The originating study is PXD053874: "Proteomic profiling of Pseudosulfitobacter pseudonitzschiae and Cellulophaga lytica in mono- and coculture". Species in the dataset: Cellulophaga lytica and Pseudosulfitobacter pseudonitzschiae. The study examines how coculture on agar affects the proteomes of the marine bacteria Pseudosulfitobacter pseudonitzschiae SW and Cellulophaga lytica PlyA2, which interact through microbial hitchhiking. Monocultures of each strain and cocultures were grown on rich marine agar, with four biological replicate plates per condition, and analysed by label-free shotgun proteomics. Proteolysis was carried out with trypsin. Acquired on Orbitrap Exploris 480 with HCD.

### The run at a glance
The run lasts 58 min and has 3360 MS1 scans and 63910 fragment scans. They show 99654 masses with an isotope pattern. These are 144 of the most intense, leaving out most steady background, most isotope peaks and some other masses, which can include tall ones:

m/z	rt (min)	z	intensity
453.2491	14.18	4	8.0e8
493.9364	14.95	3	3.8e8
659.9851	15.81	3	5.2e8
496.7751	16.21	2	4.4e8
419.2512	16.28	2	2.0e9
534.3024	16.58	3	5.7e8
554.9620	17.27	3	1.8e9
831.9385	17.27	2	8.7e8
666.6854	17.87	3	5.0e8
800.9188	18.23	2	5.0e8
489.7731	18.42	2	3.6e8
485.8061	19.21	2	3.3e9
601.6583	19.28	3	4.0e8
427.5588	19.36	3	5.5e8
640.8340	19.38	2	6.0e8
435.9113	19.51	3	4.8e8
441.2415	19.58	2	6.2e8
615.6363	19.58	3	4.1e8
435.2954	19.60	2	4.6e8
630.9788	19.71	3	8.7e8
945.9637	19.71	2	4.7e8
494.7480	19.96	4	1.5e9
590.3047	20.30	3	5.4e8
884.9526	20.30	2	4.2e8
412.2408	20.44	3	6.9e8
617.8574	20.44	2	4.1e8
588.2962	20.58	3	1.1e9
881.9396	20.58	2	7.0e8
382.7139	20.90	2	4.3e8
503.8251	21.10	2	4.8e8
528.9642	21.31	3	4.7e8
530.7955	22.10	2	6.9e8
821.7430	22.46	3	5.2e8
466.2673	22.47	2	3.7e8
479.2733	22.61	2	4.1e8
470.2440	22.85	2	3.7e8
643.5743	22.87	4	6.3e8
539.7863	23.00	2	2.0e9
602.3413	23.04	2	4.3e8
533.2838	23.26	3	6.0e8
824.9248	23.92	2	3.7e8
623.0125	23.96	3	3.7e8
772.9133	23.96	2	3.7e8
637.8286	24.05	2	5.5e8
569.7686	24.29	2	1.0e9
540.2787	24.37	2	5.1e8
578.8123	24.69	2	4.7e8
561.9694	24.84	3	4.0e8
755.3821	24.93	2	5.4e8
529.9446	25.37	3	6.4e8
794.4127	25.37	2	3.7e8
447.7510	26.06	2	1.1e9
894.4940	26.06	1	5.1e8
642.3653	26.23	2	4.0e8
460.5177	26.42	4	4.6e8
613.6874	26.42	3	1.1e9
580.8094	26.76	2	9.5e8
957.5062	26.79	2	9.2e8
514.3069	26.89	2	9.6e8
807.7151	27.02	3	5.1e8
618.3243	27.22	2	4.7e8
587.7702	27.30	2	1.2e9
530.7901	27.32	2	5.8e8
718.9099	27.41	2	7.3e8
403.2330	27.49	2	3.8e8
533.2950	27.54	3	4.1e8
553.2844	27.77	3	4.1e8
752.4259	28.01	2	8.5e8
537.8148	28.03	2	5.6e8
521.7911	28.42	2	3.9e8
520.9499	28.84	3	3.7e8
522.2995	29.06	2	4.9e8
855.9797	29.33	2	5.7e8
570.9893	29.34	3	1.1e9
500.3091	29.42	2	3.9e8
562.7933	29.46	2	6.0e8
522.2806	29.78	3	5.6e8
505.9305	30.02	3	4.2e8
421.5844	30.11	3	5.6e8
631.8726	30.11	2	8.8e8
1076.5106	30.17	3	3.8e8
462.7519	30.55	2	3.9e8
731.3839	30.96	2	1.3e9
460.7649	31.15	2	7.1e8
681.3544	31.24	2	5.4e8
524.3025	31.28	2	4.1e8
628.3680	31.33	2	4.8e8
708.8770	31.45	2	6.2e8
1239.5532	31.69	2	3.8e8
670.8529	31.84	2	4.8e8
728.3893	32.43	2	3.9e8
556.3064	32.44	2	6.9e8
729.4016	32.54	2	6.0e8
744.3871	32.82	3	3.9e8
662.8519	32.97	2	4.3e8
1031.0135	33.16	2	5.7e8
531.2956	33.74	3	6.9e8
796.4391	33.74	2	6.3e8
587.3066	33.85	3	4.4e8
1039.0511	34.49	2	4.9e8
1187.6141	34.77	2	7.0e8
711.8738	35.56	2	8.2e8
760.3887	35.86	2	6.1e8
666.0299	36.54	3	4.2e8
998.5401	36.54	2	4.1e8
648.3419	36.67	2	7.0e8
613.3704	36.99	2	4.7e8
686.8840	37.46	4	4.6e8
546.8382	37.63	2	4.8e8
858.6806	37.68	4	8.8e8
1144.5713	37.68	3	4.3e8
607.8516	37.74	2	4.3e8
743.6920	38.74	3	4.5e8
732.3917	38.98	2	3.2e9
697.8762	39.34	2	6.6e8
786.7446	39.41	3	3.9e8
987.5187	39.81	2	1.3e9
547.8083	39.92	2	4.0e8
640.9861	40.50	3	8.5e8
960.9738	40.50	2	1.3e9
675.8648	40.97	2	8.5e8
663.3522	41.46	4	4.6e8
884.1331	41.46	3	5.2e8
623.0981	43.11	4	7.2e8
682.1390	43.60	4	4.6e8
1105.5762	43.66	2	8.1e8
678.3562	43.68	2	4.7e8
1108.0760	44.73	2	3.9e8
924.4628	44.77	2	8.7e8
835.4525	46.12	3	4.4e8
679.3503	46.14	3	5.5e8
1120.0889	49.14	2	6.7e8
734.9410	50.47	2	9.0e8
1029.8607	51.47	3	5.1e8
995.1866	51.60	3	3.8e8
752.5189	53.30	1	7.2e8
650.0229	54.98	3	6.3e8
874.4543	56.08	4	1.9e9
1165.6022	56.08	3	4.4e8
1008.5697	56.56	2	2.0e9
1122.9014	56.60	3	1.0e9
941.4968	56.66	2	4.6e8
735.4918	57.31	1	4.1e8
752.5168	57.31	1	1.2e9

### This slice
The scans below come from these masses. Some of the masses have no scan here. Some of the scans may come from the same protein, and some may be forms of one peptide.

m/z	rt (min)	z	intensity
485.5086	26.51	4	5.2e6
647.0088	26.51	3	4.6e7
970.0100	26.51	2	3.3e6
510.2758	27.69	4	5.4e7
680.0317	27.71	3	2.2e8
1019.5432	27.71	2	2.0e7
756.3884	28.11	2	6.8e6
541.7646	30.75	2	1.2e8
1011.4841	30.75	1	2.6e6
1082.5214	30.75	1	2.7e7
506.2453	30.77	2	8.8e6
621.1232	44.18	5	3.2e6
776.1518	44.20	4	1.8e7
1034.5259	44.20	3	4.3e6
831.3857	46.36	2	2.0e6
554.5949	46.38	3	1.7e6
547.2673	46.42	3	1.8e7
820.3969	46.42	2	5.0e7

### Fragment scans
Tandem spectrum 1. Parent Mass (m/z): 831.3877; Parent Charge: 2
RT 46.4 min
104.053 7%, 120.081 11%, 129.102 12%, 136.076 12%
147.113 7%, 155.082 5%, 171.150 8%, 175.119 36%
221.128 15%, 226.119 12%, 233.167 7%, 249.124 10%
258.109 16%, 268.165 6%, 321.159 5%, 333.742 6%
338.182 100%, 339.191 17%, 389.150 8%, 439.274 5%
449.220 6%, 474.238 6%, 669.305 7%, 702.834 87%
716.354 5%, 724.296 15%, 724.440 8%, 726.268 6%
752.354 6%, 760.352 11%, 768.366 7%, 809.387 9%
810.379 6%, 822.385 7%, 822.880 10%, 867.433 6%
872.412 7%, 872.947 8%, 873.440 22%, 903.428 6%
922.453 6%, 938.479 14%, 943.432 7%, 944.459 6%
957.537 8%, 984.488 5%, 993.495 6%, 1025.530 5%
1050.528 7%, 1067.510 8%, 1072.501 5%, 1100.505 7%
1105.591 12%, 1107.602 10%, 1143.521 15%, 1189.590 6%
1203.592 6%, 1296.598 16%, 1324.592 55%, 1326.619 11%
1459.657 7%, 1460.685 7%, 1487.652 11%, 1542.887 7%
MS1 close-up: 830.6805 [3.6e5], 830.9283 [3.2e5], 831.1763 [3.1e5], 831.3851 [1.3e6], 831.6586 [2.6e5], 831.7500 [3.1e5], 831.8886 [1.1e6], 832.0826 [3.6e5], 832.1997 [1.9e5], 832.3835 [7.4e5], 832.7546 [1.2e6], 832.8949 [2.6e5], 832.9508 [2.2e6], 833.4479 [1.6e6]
Candidate sequences:
  AADMIAEAVVAMEYR and a sodium ion in place of a proton (+21.982 Da), position not fixed by the fragments (prob. 90%)
From: Dihydrolipoyl dehydrogenase (Celly_3023, F0RCV8)
Identified fragments:
338.182 → y2
702.834 → y12 2+
1324.592 → b13
175.119 → y1
258.109 → b3
1296.598 → a13
724.296 → b7
1143.521 → y10-NH3
938.479 → y8
136.076 → imm(Y)
760.352 → y13 2+
1487.652 → b14
822.880 → p-NH3 2+
389.150 → b4
768.366 → y6
669.305 → y5
104.053 → imm(M)
1459.657 → a14
822.385 → p-H2O 2+
867.433 → y7
449.220 → y3-H2O
321.159 → y2-NH3

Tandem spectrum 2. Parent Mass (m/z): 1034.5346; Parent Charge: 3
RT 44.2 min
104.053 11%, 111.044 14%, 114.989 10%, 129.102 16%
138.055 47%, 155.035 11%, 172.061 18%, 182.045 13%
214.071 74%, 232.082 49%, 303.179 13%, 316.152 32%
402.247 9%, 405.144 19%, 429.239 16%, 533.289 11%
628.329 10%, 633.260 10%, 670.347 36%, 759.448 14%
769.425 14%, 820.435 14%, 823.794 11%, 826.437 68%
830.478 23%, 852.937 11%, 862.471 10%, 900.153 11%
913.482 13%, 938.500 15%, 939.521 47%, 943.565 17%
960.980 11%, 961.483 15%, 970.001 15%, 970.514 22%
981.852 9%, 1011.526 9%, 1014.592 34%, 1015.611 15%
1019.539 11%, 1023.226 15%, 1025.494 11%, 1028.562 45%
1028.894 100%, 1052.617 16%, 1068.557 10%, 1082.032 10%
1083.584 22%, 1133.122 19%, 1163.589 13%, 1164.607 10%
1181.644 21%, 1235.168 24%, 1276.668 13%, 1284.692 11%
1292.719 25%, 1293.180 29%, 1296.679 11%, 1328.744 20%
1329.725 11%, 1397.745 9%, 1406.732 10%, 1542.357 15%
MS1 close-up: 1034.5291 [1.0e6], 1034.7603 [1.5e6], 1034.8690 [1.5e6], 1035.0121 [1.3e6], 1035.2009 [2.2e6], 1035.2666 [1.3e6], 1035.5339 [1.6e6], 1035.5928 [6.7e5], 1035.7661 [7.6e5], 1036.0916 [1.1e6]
Candidate sequences:
  ASMDLDGFVKVLADKNTDEILGVHMVGAR (prob. 99%)
From: Dihydrolipoyl dehydrogenase (Celly_3023, F0RCV8)
Identified fragments:
826.437 → y8
939.521 → y9
670.347 → y6
1235.168 → y23 2+
1083.584 → y20 2+
1181.644 → y11
1133.122 → y21 2+
405.144 → b4
1052.617 → y10
961.483 → y18-NH3 2+
970.001 → y18 2+
769.425 → y7
820.435 → y15 2+
913.482 → y17 2+
1163.589 → b11
303.179 → y3
1276.668 → b12
533.289 → y5
1019.539 → y19 2+
852.937 → b16 2+
960.980 → b18 2+
1025.494 → b19 2+
104.053 → imm(M)
1296.679 → y12
1082.032 → b20 2+
1164.607 → y11-NH3
633.260 → b6
1406.732 → y26 2+
402.247 → y4
1397.745 → y13

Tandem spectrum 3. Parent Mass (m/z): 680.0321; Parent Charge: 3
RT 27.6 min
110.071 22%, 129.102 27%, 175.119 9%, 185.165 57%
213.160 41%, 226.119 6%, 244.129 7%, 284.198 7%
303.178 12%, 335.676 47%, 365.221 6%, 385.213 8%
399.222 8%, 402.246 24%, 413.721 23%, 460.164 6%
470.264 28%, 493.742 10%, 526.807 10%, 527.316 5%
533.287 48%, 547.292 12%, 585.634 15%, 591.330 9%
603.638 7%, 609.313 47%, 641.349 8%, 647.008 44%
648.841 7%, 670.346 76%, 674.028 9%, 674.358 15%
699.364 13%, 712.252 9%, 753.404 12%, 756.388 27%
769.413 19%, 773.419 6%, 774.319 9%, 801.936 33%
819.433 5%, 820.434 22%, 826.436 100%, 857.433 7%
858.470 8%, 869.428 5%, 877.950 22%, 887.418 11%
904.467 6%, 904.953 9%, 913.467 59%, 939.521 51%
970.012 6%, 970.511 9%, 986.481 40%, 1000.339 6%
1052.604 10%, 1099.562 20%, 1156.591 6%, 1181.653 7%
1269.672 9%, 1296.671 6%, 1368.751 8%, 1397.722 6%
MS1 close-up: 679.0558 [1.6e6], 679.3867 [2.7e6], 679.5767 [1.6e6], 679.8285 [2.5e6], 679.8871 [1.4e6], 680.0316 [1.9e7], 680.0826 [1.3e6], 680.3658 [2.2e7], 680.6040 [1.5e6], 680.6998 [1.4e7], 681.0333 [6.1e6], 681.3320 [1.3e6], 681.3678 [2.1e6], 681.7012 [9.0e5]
Against scan 2, this peptide measures about 1063.51 Da lighter. The peaks in common include that scan's y9, y10, y11, y12, y13, y15 2+, y17 2+ and y18 2+. Moved by the same mass, divided by the ion's charge: scan 2's b12 to 213.160 (b2 here), b19 2+ to 493.742 (b9 2+ here).
Candidate sequences:
  VLADKNTDEILGVHMVGAR (prob. 99%)
From: Dihydrolipoyl dehydrogenase (Celly_3023, F0RCV8)
Identified fragments:
826.436 → y8
670.346 → y6
913.467 → y17 2+
185.165 → a2
939.521 → y9
533.287 → y5
335.676 → y6 2+
609.313 → y17 3+
647.008 → y18 3+
213.160 → b2
986.481 → b9
470.264 → y9 2+
756.388 → y14 2+
402.246 → y4
413.721 → y8 2+
110.071 → imm(H)
820.434 → y15 2+
877.950 → y16 2+
1099.562 → b10
769.413 → y7
674.358 → p-NH3 3+
585.634 → y16 3+
699.364 → y13 2+
303.178 → y3
753.404 → b14 2+
493.742 → b9 2+
526.807 → y10 2+
1052.604 → y10
674.028 → p-H2O 3+
1269.672 → b12
175.119 → y1
970.511 → y18 2+ iso1
904.953 → y17-NH3 2+
591.330 → y11 2+
399.222 → b4
1368.751 → b13
385.213 → y7 2+
857.433 → b8
1181.653 → y11
284.198 → b3
244.129 → DK internal
648.841 → y12 2+
904.467 → y17-H2O 2+
1296.671 → y12
1397.722 → y13
970.012 → y18 2+
869.428 → y16-NH3 2+
527.316 → b5

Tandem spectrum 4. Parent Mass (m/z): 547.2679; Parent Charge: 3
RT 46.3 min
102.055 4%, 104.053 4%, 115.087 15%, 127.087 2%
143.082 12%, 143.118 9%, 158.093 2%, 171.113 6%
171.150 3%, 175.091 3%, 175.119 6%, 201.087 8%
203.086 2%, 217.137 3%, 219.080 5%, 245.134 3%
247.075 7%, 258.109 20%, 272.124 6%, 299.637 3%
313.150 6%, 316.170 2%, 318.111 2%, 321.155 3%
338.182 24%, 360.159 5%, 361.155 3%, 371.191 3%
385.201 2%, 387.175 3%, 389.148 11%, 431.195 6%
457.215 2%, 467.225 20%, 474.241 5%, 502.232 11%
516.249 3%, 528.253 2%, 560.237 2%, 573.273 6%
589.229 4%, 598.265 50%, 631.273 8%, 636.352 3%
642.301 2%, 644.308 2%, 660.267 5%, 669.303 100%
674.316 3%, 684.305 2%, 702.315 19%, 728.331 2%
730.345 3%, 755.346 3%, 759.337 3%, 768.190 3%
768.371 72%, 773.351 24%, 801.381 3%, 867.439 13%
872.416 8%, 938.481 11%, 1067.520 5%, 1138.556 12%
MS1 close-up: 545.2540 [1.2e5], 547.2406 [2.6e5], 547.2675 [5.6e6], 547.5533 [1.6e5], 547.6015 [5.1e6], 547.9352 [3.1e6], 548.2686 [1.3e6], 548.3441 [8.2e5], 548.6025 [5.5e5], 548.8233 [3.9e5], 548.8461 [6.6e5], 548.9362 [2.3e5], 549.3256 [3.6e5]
Relative to scan 1, this peptide measures about 21.98 Da lighter. Shared peaks include scan 1's b3, b4, y1, y2, y5, y6, y7 and y8. Moved by the same mass: that scan's b7 to 702.315.
Candidate sequences:
  AADMIAEAVVAMEYR (prob. 99%)
From: Dihydrolipoyl dehydrogenase (Celly_3023, F0RCV8)
Identified fragments:
669.303 → y5
768.371 → y6
598.265 → y4
338.182 → y2
773.351 → b8
467.225 → y3
258.109 → b3
702.315 → b7
115.087 → a2
867.439 → y7
143.082 → b2
1138.556 → y10
389.148 → b4
938.481 → y8
502.232 → b5
143.118 → AV-CO internal
872.416 → b9
201.087 → AE internal
247.075 → DM internal
573.273 → b6
272.124 → AEA internal
171.113 → AV internal
431.195 → ADMI internal
175.119 → y1
474.241 → a5
1067.520 → y9
360.159 → DMI internal
219.080 → DM-CO internal
104.053 → imm(M)
102.055 → imm(E)
755.346 → b8-H2O
361.155 → a4
175.091 → AM-CO internal
299.637 → y4 2+
321.155 → y2-NH3
371.191 → AEAV internal
217.137 → MI-CO internal
674.316 → a7
245.134 → MI internal
316.170 → MIA internal
318.111 → ADM internal
684.305 → b7-H2O
203.086 → AM internal
158.093 → y1-NH3

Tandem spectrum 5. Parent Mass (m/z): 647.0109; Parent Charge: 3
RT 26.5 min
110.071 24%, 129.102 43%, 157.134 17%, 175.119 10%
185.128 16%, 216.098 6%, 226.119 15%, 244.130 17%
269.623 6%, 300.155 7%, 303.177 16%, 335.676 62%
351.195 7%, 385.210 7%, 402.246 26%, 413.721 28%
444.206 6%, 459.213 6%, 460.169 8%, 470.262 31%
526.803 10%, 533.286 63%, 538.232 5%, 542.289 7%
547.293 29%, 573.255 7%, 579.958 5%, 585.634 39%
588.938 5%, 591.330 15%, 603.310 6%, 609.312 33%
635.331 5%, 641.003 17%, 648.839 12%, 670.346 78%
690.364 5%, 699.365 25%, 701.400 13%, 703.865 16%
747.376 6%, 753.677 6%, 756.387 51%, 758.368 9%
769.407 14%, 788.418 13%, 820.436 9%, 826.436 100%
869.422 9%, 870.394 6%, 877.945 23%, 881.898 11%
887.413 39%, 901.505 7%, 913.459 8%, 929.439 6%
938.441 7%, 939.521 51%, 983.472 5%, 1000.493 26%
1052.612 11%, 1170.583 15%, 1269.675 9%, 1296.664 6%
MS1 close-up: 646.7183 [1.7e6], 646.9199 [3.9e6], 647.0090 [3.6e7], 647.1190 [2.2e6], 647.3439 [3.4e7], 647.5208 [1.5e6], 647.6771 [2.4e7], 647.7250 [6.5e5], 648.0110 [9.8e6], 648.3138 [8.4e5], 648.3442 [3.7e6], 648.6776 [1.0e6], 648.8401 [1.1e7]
Against scan 3, this peptide measures about 99.06 Da lighter. Recurring here: scan 3's y12 2+, y13 2+, y14 2+, y15 2+, y16 2+, y16 3+, y17 2+ and y17 3+. Moved by the same mass, divided by the ion's charge: scan 3's b3 to 185.128 (b2 here), b4 to 300.155 (b3 here), b8 to 758.368 (b7 here), b9 to 887.413 (b8 here), b9 2+ to 444.206 (b8 2+ here).
Candidate sequences:
  LADKNTDEILGVHMVGAR (prob. 99%)
From: Dihydrolipoyl dehydrogenase (Celly_3023, F0RCV8)
Identified fragments:
826.436 → y8
670.346 → y6
533.286 → y5
335.676 → y6 2+
939.521 → y9
756.387 → y14 2+
585.634 → y16 3+
887.413 → b8
609.312 → y17 3+
470.262 → y9 2+
547.293 → y15 3+
413.721 → y8 2+
1000.493 → b9
402.246 → y4
699.365 → y13 2+
110.071 → imm(H)
877.945 → y16 2+
244.130 → DK internal
641.003 → p-H2O 3+
157.134 → a2
703.865 → b13 2+
185.128 → b2
303.177 → y3
591.330 → y11 2+
769.407 → y7
648.839 → y12 2+
1052.612 → y10
526.803 → y10 2+
175.119 → y1
758.368 → b7
869.422 → y16-NH3 2+
1269.675 → b12
820.436 → y15 2+
460.169 → NTDE internal
913.459 → y17 2+
542.289 → b5
385.210 → y7 2+
300.155 → b3
747.376 → y14-H2O 2+
216.098 → NT internal
444.206 → b8 2+
870.394 → b8-NH3
1296.664 → y12
983.472 → b9-NH3
635.331 → b12 2+
690.364 → y13-H2O 2+

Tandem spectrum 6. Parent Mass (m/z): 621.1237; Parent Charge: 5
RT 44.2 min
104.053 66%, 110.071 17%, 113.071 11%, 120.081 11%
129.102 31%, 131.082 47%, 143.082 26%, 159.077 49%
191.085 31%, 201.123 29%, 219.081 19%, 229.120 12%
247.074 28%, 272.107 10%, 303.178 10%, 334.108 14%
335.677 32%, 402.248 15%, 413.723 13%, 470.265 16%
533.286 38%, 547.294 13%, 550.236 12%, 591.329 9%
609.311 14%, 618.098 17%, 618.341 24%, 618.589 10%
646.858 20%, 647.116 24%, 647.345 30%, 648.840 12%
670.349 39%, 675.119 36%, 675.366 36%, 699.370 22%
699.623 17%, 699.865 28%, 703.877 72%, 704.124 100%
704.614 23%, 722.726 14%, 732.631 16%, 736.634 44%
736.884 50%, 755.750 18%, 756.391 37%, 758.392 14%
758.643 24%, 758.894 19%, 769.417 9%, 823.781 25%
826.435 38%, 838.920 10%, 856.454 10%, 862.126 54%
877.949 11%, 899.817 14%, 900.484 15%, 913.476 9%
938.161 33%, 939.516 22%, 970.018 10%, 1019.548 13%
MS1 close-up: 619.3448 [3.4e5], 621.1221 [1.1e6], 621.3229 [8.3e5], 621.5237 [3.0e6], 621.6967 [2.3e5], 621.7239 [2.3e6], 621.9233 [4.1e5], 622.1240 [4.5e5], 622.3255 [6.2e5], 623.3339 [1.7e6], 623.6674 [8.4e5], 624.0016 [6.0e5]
The same neutral mass as scan 2, in a different charge state and at about the same time. Recurring here: that scan's y5, y6, y7, y8, y9, y17 2+, y18 2+ and y19 2+.
Candidate sequences:
  ASMDLDGFVKVLADKNTDEILGVHMVGAR (prob. 99%)
From: Dihydrolipoyl dehydrogenase (Celly_3023, F0RCV8)
Identified fragments:
104.053 → imm(M)
862.126 → y24 3+
159.077 → b2
131.082 → a2
670.349 → y6
826.435 → y8
533.286 → y5
756.391 → y14 2+
938.161 → y26 3+
335.677 → y6 2+
191.085 → SM-CO internal
201.123 → DL-CO internal
699.865 → y13 2+ iso1
247.074 → MD internal
823.781 → y23 3+
699.370 → y13 2+
939.516 → y9
219.081 → SM internal
755.750 → y21 3+
110.071 → imm(H)
470.265 → y9 2+
402.248 → y4
334.108 → SMD internal
722.726 → y20 3+
899.817 → y25 3+
609.311 → y17 3+
413.723 → y8 2+
547.294 → y15 3+
1019.548 → y19 2+
648.840 → y12 2+
229.120 → DL internal
120.081 → imm(F)
877.949 → y16 2+
303.178 → y3
272.107 → b3-H2O
970.018 → y18 2+
913.476 → y17 2+
769.417 → y7
591.329 → y11 2+

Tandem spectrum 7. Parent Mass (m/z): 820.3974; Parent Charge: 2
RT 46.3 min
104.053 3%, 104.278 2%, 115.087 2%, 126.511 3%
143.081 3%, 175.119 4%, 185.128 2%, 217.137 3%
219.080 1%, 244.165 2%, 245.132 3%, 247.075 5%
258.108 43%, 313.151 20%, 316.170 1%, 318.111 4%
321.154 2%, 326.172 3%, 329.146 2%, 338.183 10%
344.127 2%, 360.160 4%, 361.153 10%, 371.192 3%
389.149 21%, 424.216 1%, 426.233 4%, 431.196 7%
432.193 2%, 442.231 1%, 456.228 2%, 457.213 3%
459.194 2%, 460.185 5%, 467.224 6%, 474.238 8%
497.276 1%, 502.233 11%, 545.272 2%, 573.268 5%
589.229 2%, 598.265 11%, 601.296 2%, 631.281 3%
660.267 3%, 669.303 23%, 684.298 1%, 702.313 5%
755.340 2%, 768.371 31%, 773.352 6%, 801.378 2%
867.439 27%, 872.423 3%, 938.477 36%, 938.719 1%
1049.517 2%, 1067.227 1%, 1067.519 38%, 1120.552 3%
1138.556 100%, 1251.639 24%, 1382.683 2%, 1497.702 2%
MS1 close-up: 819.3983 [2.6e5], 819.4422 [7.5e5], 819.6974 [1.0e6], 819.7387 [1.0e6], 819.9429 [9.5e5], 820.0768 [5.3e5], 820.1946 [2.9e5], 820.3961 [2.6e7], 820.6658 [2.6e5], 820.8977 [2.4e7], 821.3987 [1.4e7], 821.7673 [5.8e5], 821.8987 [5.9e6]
The same neutral mass as scan 4, at another charge and at about the same time. Recurring here: scan 4's y3, y4, y5, y6, y7, y8, y9 and y10.
Candidate sequences:
  AADMIAEAVVAMEYR (prob. 99%)
From: Dihydrolipoyl dehydrogenase (Celly_3023, F0RCV8)
Identified fragments:
1138.556 → y10
258.108 → b3
1067.519 → y9
938.477 → y8
768.371 → y6
867.439 → y7
1251.639 → y11
669.303 → y5
389.149 → b4
502.233 → b5
598.265 → y4
361.153 → a4
338.183 → y2
474.238 → a5
431.196 → ADMI internal
773.352 → b8
467.224 → y3
702.313 → b7
247.075 → DM internal
573.268 → b6
360.160 → DMI internal
318.111 → ADM internal
175.119 → y1
872.423 → b9
217.137 → MI-CO internal
1120.552 → y10-H2O
371.192 → AEAV internal
143.081 → b2
104.053 → imm(M)
245.132 → MI internal
115.087 → a2
1382.683 → y12
1049.517 → y9-H2O
545.272 → a6
755.340 → b8-H2O
1497.702 → y13
321.154 → y2-NH3
185.128 → IA internal
316.170 → MIA internal
684.298 → b7-H2O
219.080 → DM-CO internal

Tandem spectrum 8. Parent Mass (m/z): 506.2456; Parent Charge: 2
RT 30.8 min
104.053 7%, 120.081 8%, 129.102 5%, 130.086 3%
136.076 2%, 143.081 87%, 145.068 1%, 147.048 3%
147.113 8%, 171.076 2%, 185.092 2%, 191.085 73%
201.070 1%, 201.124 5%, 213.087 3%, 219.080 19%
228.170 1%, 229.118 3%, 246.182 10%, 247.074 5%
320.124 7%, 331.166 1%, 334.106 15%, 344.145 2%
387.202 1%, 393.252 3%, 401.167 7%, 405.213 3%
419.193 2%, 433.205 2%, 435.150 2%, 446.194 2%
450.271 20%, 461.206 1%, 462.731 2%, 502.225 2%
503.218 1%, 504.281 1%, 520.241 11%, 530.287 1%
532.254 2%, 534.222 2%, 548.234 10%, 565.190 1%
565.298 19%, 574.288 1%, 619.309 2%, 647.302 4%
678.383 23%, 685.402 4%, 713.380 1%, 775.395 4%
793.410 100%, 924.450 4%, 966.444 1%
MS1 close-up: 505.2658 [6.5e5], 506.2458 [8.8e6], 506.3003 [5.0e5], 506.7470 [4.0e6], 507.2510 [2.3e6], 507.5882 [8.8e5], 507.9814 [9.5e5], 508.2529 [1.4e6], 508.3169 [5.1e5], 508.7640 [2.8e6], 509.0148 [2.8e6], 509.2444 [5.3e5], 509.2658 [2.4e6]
Candidate sequences:
  SMDLDGFVK (prob. 99%)
From: Dihydrolipoyl dehydrogenase (Celly_3023, F0RCV8)
Identified fragments:
793.410 → y7
191.085 → a2
678.383 → y6
450.271 → y4
565.298 → y5
219.080 → b2
334.106 → b3
246.182 → y2
120.081 → imm(F)
147.113 → y1
104.053 → imm(M)
401.167 → DLDG internal
320.124 → DGF internal
129.102 → y1-H2O
247.074 → MD internal
201.124 → DL-CO internal
775.395 → y7-H2O
924.450 → y8
130.086 → y1-NH3
393.252 → y3
229.118 → DL internal
344.145 → DLD internal
419.193 → DGFV internal
462.731 → y8 2+
201.070 → b2-H2O
228.170 → y2-H2O

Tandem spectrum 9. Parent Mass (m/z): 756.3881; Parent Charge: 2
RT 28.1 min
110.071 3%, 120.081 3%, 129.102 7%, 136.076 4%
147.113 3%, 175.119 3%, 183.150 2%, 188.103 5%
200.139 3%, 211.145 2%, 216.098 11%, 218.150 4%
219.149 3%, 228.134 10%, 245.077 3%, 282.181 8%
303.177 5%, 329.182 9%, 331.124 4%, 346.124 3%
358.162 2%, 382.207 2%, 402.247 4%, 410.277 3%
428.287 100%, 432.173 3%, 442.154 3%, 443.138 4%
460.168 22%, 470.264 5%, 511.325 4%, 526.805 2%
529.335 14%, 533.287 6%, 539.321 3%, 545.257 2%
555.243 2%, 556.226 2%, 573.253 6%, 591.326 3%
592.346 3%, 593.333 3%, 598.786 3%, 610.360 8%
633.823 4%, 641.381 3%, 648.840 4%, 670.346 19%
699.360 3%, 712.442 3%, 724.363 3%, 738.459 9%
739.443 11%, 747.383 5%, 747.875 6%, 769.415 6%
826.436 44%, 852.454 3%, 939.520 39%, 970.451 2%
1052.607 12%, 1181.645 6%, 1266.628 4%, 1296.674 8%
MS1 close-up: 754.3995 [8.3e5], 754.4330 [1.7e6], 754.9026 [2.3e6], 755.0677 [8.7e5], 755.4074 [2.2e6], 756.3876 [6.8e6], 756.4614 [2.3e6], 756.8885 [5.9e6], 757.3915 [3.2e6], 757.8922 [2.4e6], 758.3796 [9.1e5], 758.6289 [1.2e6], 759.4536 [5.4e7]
Against scan 5, the neutral mass is about 427.25 Da lighter. Recurring here: that scan's y9, y9 2+, y10, y10 2+, y11 2+, y12, y12 2+ and y13 2+. Moved by the same mass: scan 5's b7 to 331.124 (b3 here), b8 to 460.168 (b4 here), b9 to 573.253 (b5 here).
Candidate sequences:
  NTDEILGVHMVGAR (prob. 99%)
From: Dihydrolipoyl dehydrogenase (Celly_3023, F0RCV8)
Identified fragments:
826.436 → y8
939.520 → y9
460.168 → b4
670.346 → y6
1052.607 → y10
216.098 → b2
228.134 → VGA internal
1296.674 → y12
769.415 → y7
573.253 → b5
1181.645 → y11
533.287 → y5
747.875 → p-NH3 2+
470.264 → y9 2+
747.383 → p-H2O 2+
188.103 → a2
303.177 → y3
443.138 → b4-NH3
402.247 → y4
331.124 → b3
648.840 → y12 2+
591.326 → y11 2+
245.077 → DE internal
442.154 → b4-H2O
175.119 → y1
110.071 → imm(H)
699.360 → y13 2+
346.124 → TDE internal
432.173 → a4
545.257 → a5
358.162 → DEI internal
526.805 → y10 2+
555.243 → b5-H2O
556.226 → b5-NH3

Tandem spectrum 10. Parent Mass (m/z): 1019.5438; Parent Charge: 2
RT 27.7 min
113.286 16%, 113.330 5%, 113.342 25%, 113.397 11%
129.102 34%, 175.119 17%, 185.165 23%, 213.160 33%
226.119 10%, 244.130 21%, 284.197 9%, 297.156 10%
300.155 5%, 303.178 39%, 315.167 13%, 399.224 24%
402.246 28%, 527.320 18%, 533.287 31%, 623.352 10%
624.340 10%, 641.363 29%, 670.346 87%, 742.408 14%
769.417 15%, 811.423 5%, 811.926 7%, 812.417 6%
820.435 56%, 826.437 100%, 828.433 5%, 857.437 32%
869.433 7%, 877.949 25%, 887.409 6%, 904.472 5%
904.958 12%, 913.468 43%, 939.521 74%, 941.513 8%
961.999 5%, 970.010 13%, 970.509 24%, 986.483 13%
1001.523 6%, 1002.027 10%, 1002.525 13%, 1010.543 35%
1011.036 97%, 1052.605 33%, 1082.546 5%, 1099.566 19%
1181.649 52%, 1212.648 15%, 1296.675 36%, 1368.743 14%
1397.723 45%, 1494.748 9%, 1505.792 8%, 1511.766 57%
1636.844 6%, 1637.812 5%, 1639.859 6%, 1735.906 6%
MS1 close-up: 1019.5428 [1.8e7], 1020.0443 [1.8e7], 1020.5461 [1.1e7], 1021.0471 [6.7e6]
The same neutral mass as scan 3, at another charge and at about the same time. The peaks in common include that scan's y10, y11, y12, y13, y15 2+, y16 2+, y17 2+ and y18 2+.
Candidate sequences:
  VLADKNTDEILGVHMVGAR (prob. 99%)
From: Dihydrolipoyl dehydrogenase (Celly_3023, F0RCV8)
Identified fragments:
826.437 → y8
1011.036 → p-NH3 2+
670.346 → y6
939.521 → y9
1511.766 → y14
820.435 → y15 2+
1181.649 → y11
1397.723 → y13
913.468 → y17 2+
303.178 → y3
1296.675 → y12
1010.543 → p-H2O 2+
213.160 → b2
1052.605 → y10
857.437 → b8
533.287 → y5
641.363 → b6
402.246 → y4
877.949 → y16 2+
399.224 → b4
970.509 → y18 2+ iso1
185.165 → a2
244.130 → DK internal
1099.566 → b10
527.320 → b5
175.119 → y1
769.417 → y7
1212.648 → b11
1368.743 → b13
742.408 → b7
315.167 → ADK internal
970.010 → y18 2+
986.483 → b9
904.958 → y17-NH3 2+
624.340 → b6-NH3
623.352 → b6-H2O
284.197 → b3
1494.748 → y14-NH3
1505.792 → b14
811.926 → y15-NH3 2+
869.433 → y16-NH3 2+
1735.906 → b16
1639.859 → y15
1636.844 → b15
811.423 → y15-H2O 2+
1082.546 → b10-NH3
300.155 → LAD internal

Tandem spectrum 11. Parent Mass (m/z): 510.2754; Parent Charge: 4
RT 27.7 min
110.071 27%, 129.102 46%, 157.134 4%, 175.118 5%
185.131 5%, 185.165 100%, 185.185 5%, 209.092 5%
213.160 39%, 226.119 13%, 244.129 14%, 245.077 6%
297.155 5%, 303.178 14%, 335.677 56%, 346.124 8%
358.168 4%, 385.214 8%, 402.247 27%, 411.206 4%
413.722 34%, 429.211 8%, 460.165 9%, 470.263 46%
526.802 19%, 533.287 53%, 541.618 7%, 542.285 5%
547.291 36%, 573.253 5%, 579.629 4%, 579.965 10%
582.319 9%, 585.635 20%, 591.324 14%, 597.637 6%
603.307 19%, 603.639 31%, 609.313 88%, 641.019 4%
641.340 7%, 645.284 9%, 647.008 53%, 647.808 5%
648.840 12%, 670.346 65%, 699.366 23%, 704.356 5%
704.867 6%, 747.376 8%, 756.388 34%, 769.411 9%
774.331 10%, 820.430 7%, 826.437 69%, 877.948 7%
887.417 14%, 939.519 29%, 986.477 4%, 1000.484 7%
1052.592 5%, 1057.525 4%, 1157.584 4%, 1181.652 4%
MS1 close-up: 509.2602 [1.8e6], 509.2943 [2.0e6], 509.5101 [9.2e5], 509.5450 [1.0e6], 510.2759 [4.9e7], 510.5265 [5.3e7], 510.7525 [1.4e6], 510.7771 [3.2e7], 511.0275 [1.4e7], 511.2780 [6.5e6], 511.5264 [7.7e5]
Same neutral mass as scan 10, in a different charge state and at about the same time. The peaks in common include scan 10's y6, y7, y8, y9, y10, y11, y15 2+ and y16 2+.
Candidate sequences:
  VLADKNTDEILGVHMVGAR (prob. 99%)
From: Dihydrolipoyl dehydrogenase (Celly_3023, F0RCV8)
Identified fragments:
185.165 → a2
609.313 → y17 3+
826.437 → y8
670.346 → y6
335.677 → y6 2+
647.008 → y18 3+
533.287 → y5
470.263 → y9 2+
213.160 → b2
547.291 → y15 3+
413.722 → y8 2+
756.388 → y14 2+
939.519 → y9
110.071 → imm(H)
402.247 → y4
699.366 → y13 2+
585.635 → y16 3+
526.802 → y10 2+
303.178 → y3
591.324 → y11 2+
244.129 → DK internal
648.840 → y12 2+
769.411 → y7
582.319 → y11-H2O 2+
460.165 → NTDE internal
429.211 → ADKN internal
385.214 → y7 2+
747.376 → y14-H2O 2+
346.124 → TDE internal
877.948 → y16 2+
820.430 → y15 2+
245.077 → DE internal
175.118 → y1
1052.592 → y10
1181.652 → y11
986.477 → b9

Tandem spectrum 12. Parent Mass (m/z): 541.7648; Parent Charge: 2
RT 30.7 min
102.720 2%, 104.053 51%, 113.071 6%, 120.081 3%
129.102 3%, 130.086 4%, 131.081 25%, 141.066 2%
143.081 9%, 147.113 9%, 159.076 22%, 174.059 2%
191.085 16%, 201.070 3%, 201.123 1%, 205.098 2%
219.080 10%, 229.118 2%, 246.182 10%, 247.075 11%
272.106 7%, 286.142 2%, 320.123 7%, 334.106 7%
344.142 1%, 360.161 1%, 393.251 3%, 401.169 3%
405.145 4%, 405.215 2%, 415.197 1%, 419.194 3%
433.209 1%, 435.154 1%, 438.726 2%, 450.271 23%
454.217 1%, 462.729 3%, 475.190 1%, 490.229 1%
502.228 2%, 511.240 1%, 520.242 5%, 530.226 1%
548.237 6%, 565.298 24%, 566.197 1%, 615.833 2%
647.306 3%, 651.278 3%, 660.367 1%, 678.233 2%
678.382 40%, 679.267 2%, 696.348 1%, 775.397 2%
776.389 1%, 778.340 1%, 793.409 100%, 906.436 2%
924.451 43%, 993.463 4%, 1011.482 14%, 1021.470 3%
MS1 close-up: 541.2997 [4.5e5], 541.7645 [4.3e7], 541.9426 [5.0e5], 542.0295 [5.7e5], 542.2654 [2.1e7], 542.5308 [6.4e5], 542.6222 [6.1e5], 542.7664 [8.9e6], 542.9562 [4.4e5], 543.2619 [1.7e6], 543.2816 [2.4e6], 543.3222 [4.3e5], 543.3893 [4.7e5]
Against scan 8, the neutral mass is about 71.04 Da heavier. The two peak together, so the shorter may have broken off the longer in the ion source. The peaks in common include scan 8's y2, y3, y4, y5, y6, y7, y8 and y8 2+. Shifted by that mass: scan 8's b3 to 405.145 (b4 here).
Candidate sequences:
  ASMDLDGFVK (prob. 99%)
From: Dihydrolipoyl dehydrogenase (Celly_3023, F0RCV8)
Identified fragments:
793.409 → y7
104.053 → imm(M)
924.451 → y8
678.382 → y6
131.081 → a2
565.298 → y5
450.271 → y4
159.076 → b2
191.085 → SM-CO internal
1011.482 → y9
247.075 → MD internal
219.080 → SM internal
246.182 → y2
147.113 → y1
320.123 → DGF internal
334.106 → SMD internal
272.106 → b3-H2O
993.463 → y9-H2O
405.145 → b4
130.086 → y1-NH3
201.070 → SM-H2O internal
129.102 → y1-H2O
462.729 → y8 2+
120.081 → imm(F)
393.251 → y3
401.169 → DLDG internal
419.194 → DGFV internal
775.397 → y7-H2O
141.066 → b2-H2O
286.142 → LDG internal
205.098 → GF internal
229.118 → DL internal
906.436 → y8-H2O
360.161 → MDL internal
776.389 → y7-NH3
433.209 → LDGF internal
660.367 → y6-H2O
201.123 → DL-CO internal
454.217 → y8-NH3 2+

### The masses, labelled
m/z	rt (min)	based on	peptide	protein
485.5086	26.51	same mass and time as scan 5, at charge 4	LADKNTDEILGVHMVGAR	Dihydrolipoyl dehydrogenase (F0RCV8)
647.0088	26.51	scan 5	LADKNTDEILGVHMVGAR	Dihydrolipoyl dehydrogenase (F0RCV8)
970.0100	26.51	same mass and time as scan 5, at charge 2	LADKNTDEILGVHMVGAR	Dihydrolipoyl dehydrogenase (F0RCV8)
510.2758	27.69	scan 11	VLADKNTDEILGVHMVGAR	Dihydrolipoyl dehydrogenase (F0RCV8)
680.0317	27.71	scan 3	VLADKNTDEILGVHMVGAR	Dihydrolipoyl dehydrogenase (F0RCV8)
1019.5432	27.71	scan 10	VLADKNTDEILGVHMVGAR	Dihydrolipoyl dehydrogenase (F0RCV8)
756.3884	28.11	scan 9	NTDEILGVHMVGAR	Dihydrolipoyl dehydrogenase (F0RCV8)
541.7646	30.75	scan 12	ASMDLDGFVK	Dihydrolipoyl dehydrogenase (F0RCV8)
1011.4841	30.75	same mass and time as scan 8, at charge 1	SMDLDGFVK	Dihydrolipoyl dehydrogenase (F0RCV8)
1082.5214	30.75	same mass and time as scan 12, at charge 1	ASMDLDGFVK	Dihydrolipoyl dehydrogenase (F0RCV8)
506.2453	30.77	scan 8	SMDLDGFVK	Dihydrolipoyl dehydrogenase (F0RCV8)
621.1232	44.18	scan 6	ASMDLDGFVKVLADKNTDEILGVHMVGAR	Dihydrolipoyl dehydrogenase (F0RCV8)
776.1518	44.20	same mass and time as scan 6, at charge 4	ASMDLDGFVKVLADKNTDEILGVHMVGAR	Dihydrolipoyl dehydrogenase (F0RCV8)
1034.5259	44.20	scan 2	ASMDLDGFVKVLADKNTDEILGVHMVGAR	Dihydrolipoyl dehydrogenase (F0RCV8)
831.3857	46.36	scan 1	AADMIAEAVVAMEYR plus a sodium ion in place of a proton (+21.982 Da), site not determined	Dihydrolipoyl dehydrogenase (F0RCV8)
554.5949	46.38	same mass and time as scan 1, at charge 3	AADMIAEAVVAMEYR + a sodium ion in place of a proton (+21.982 Da) (site open)	Dihydrolipoyl dehydrogenase (F0RCV8)
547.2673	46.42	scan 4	AADMIAEAVVAMEYR	Dihydrolipoyl dehydrogenase (F0RCV8)
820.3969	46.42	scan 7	AADMIAEAVVAMEYR	Dihydrolipoyl dehydrogenase (F0RCV8)

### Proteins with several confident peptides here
- Scans 1, 2, 3, 4, 5, 6, 7, 8, 9, 10, 11 and 12: 7 peptides of Dihydrolipoyl dehydrogenase (Celly_3023, F0RCV8). These scans cover residues 410-453 of its 488 residues.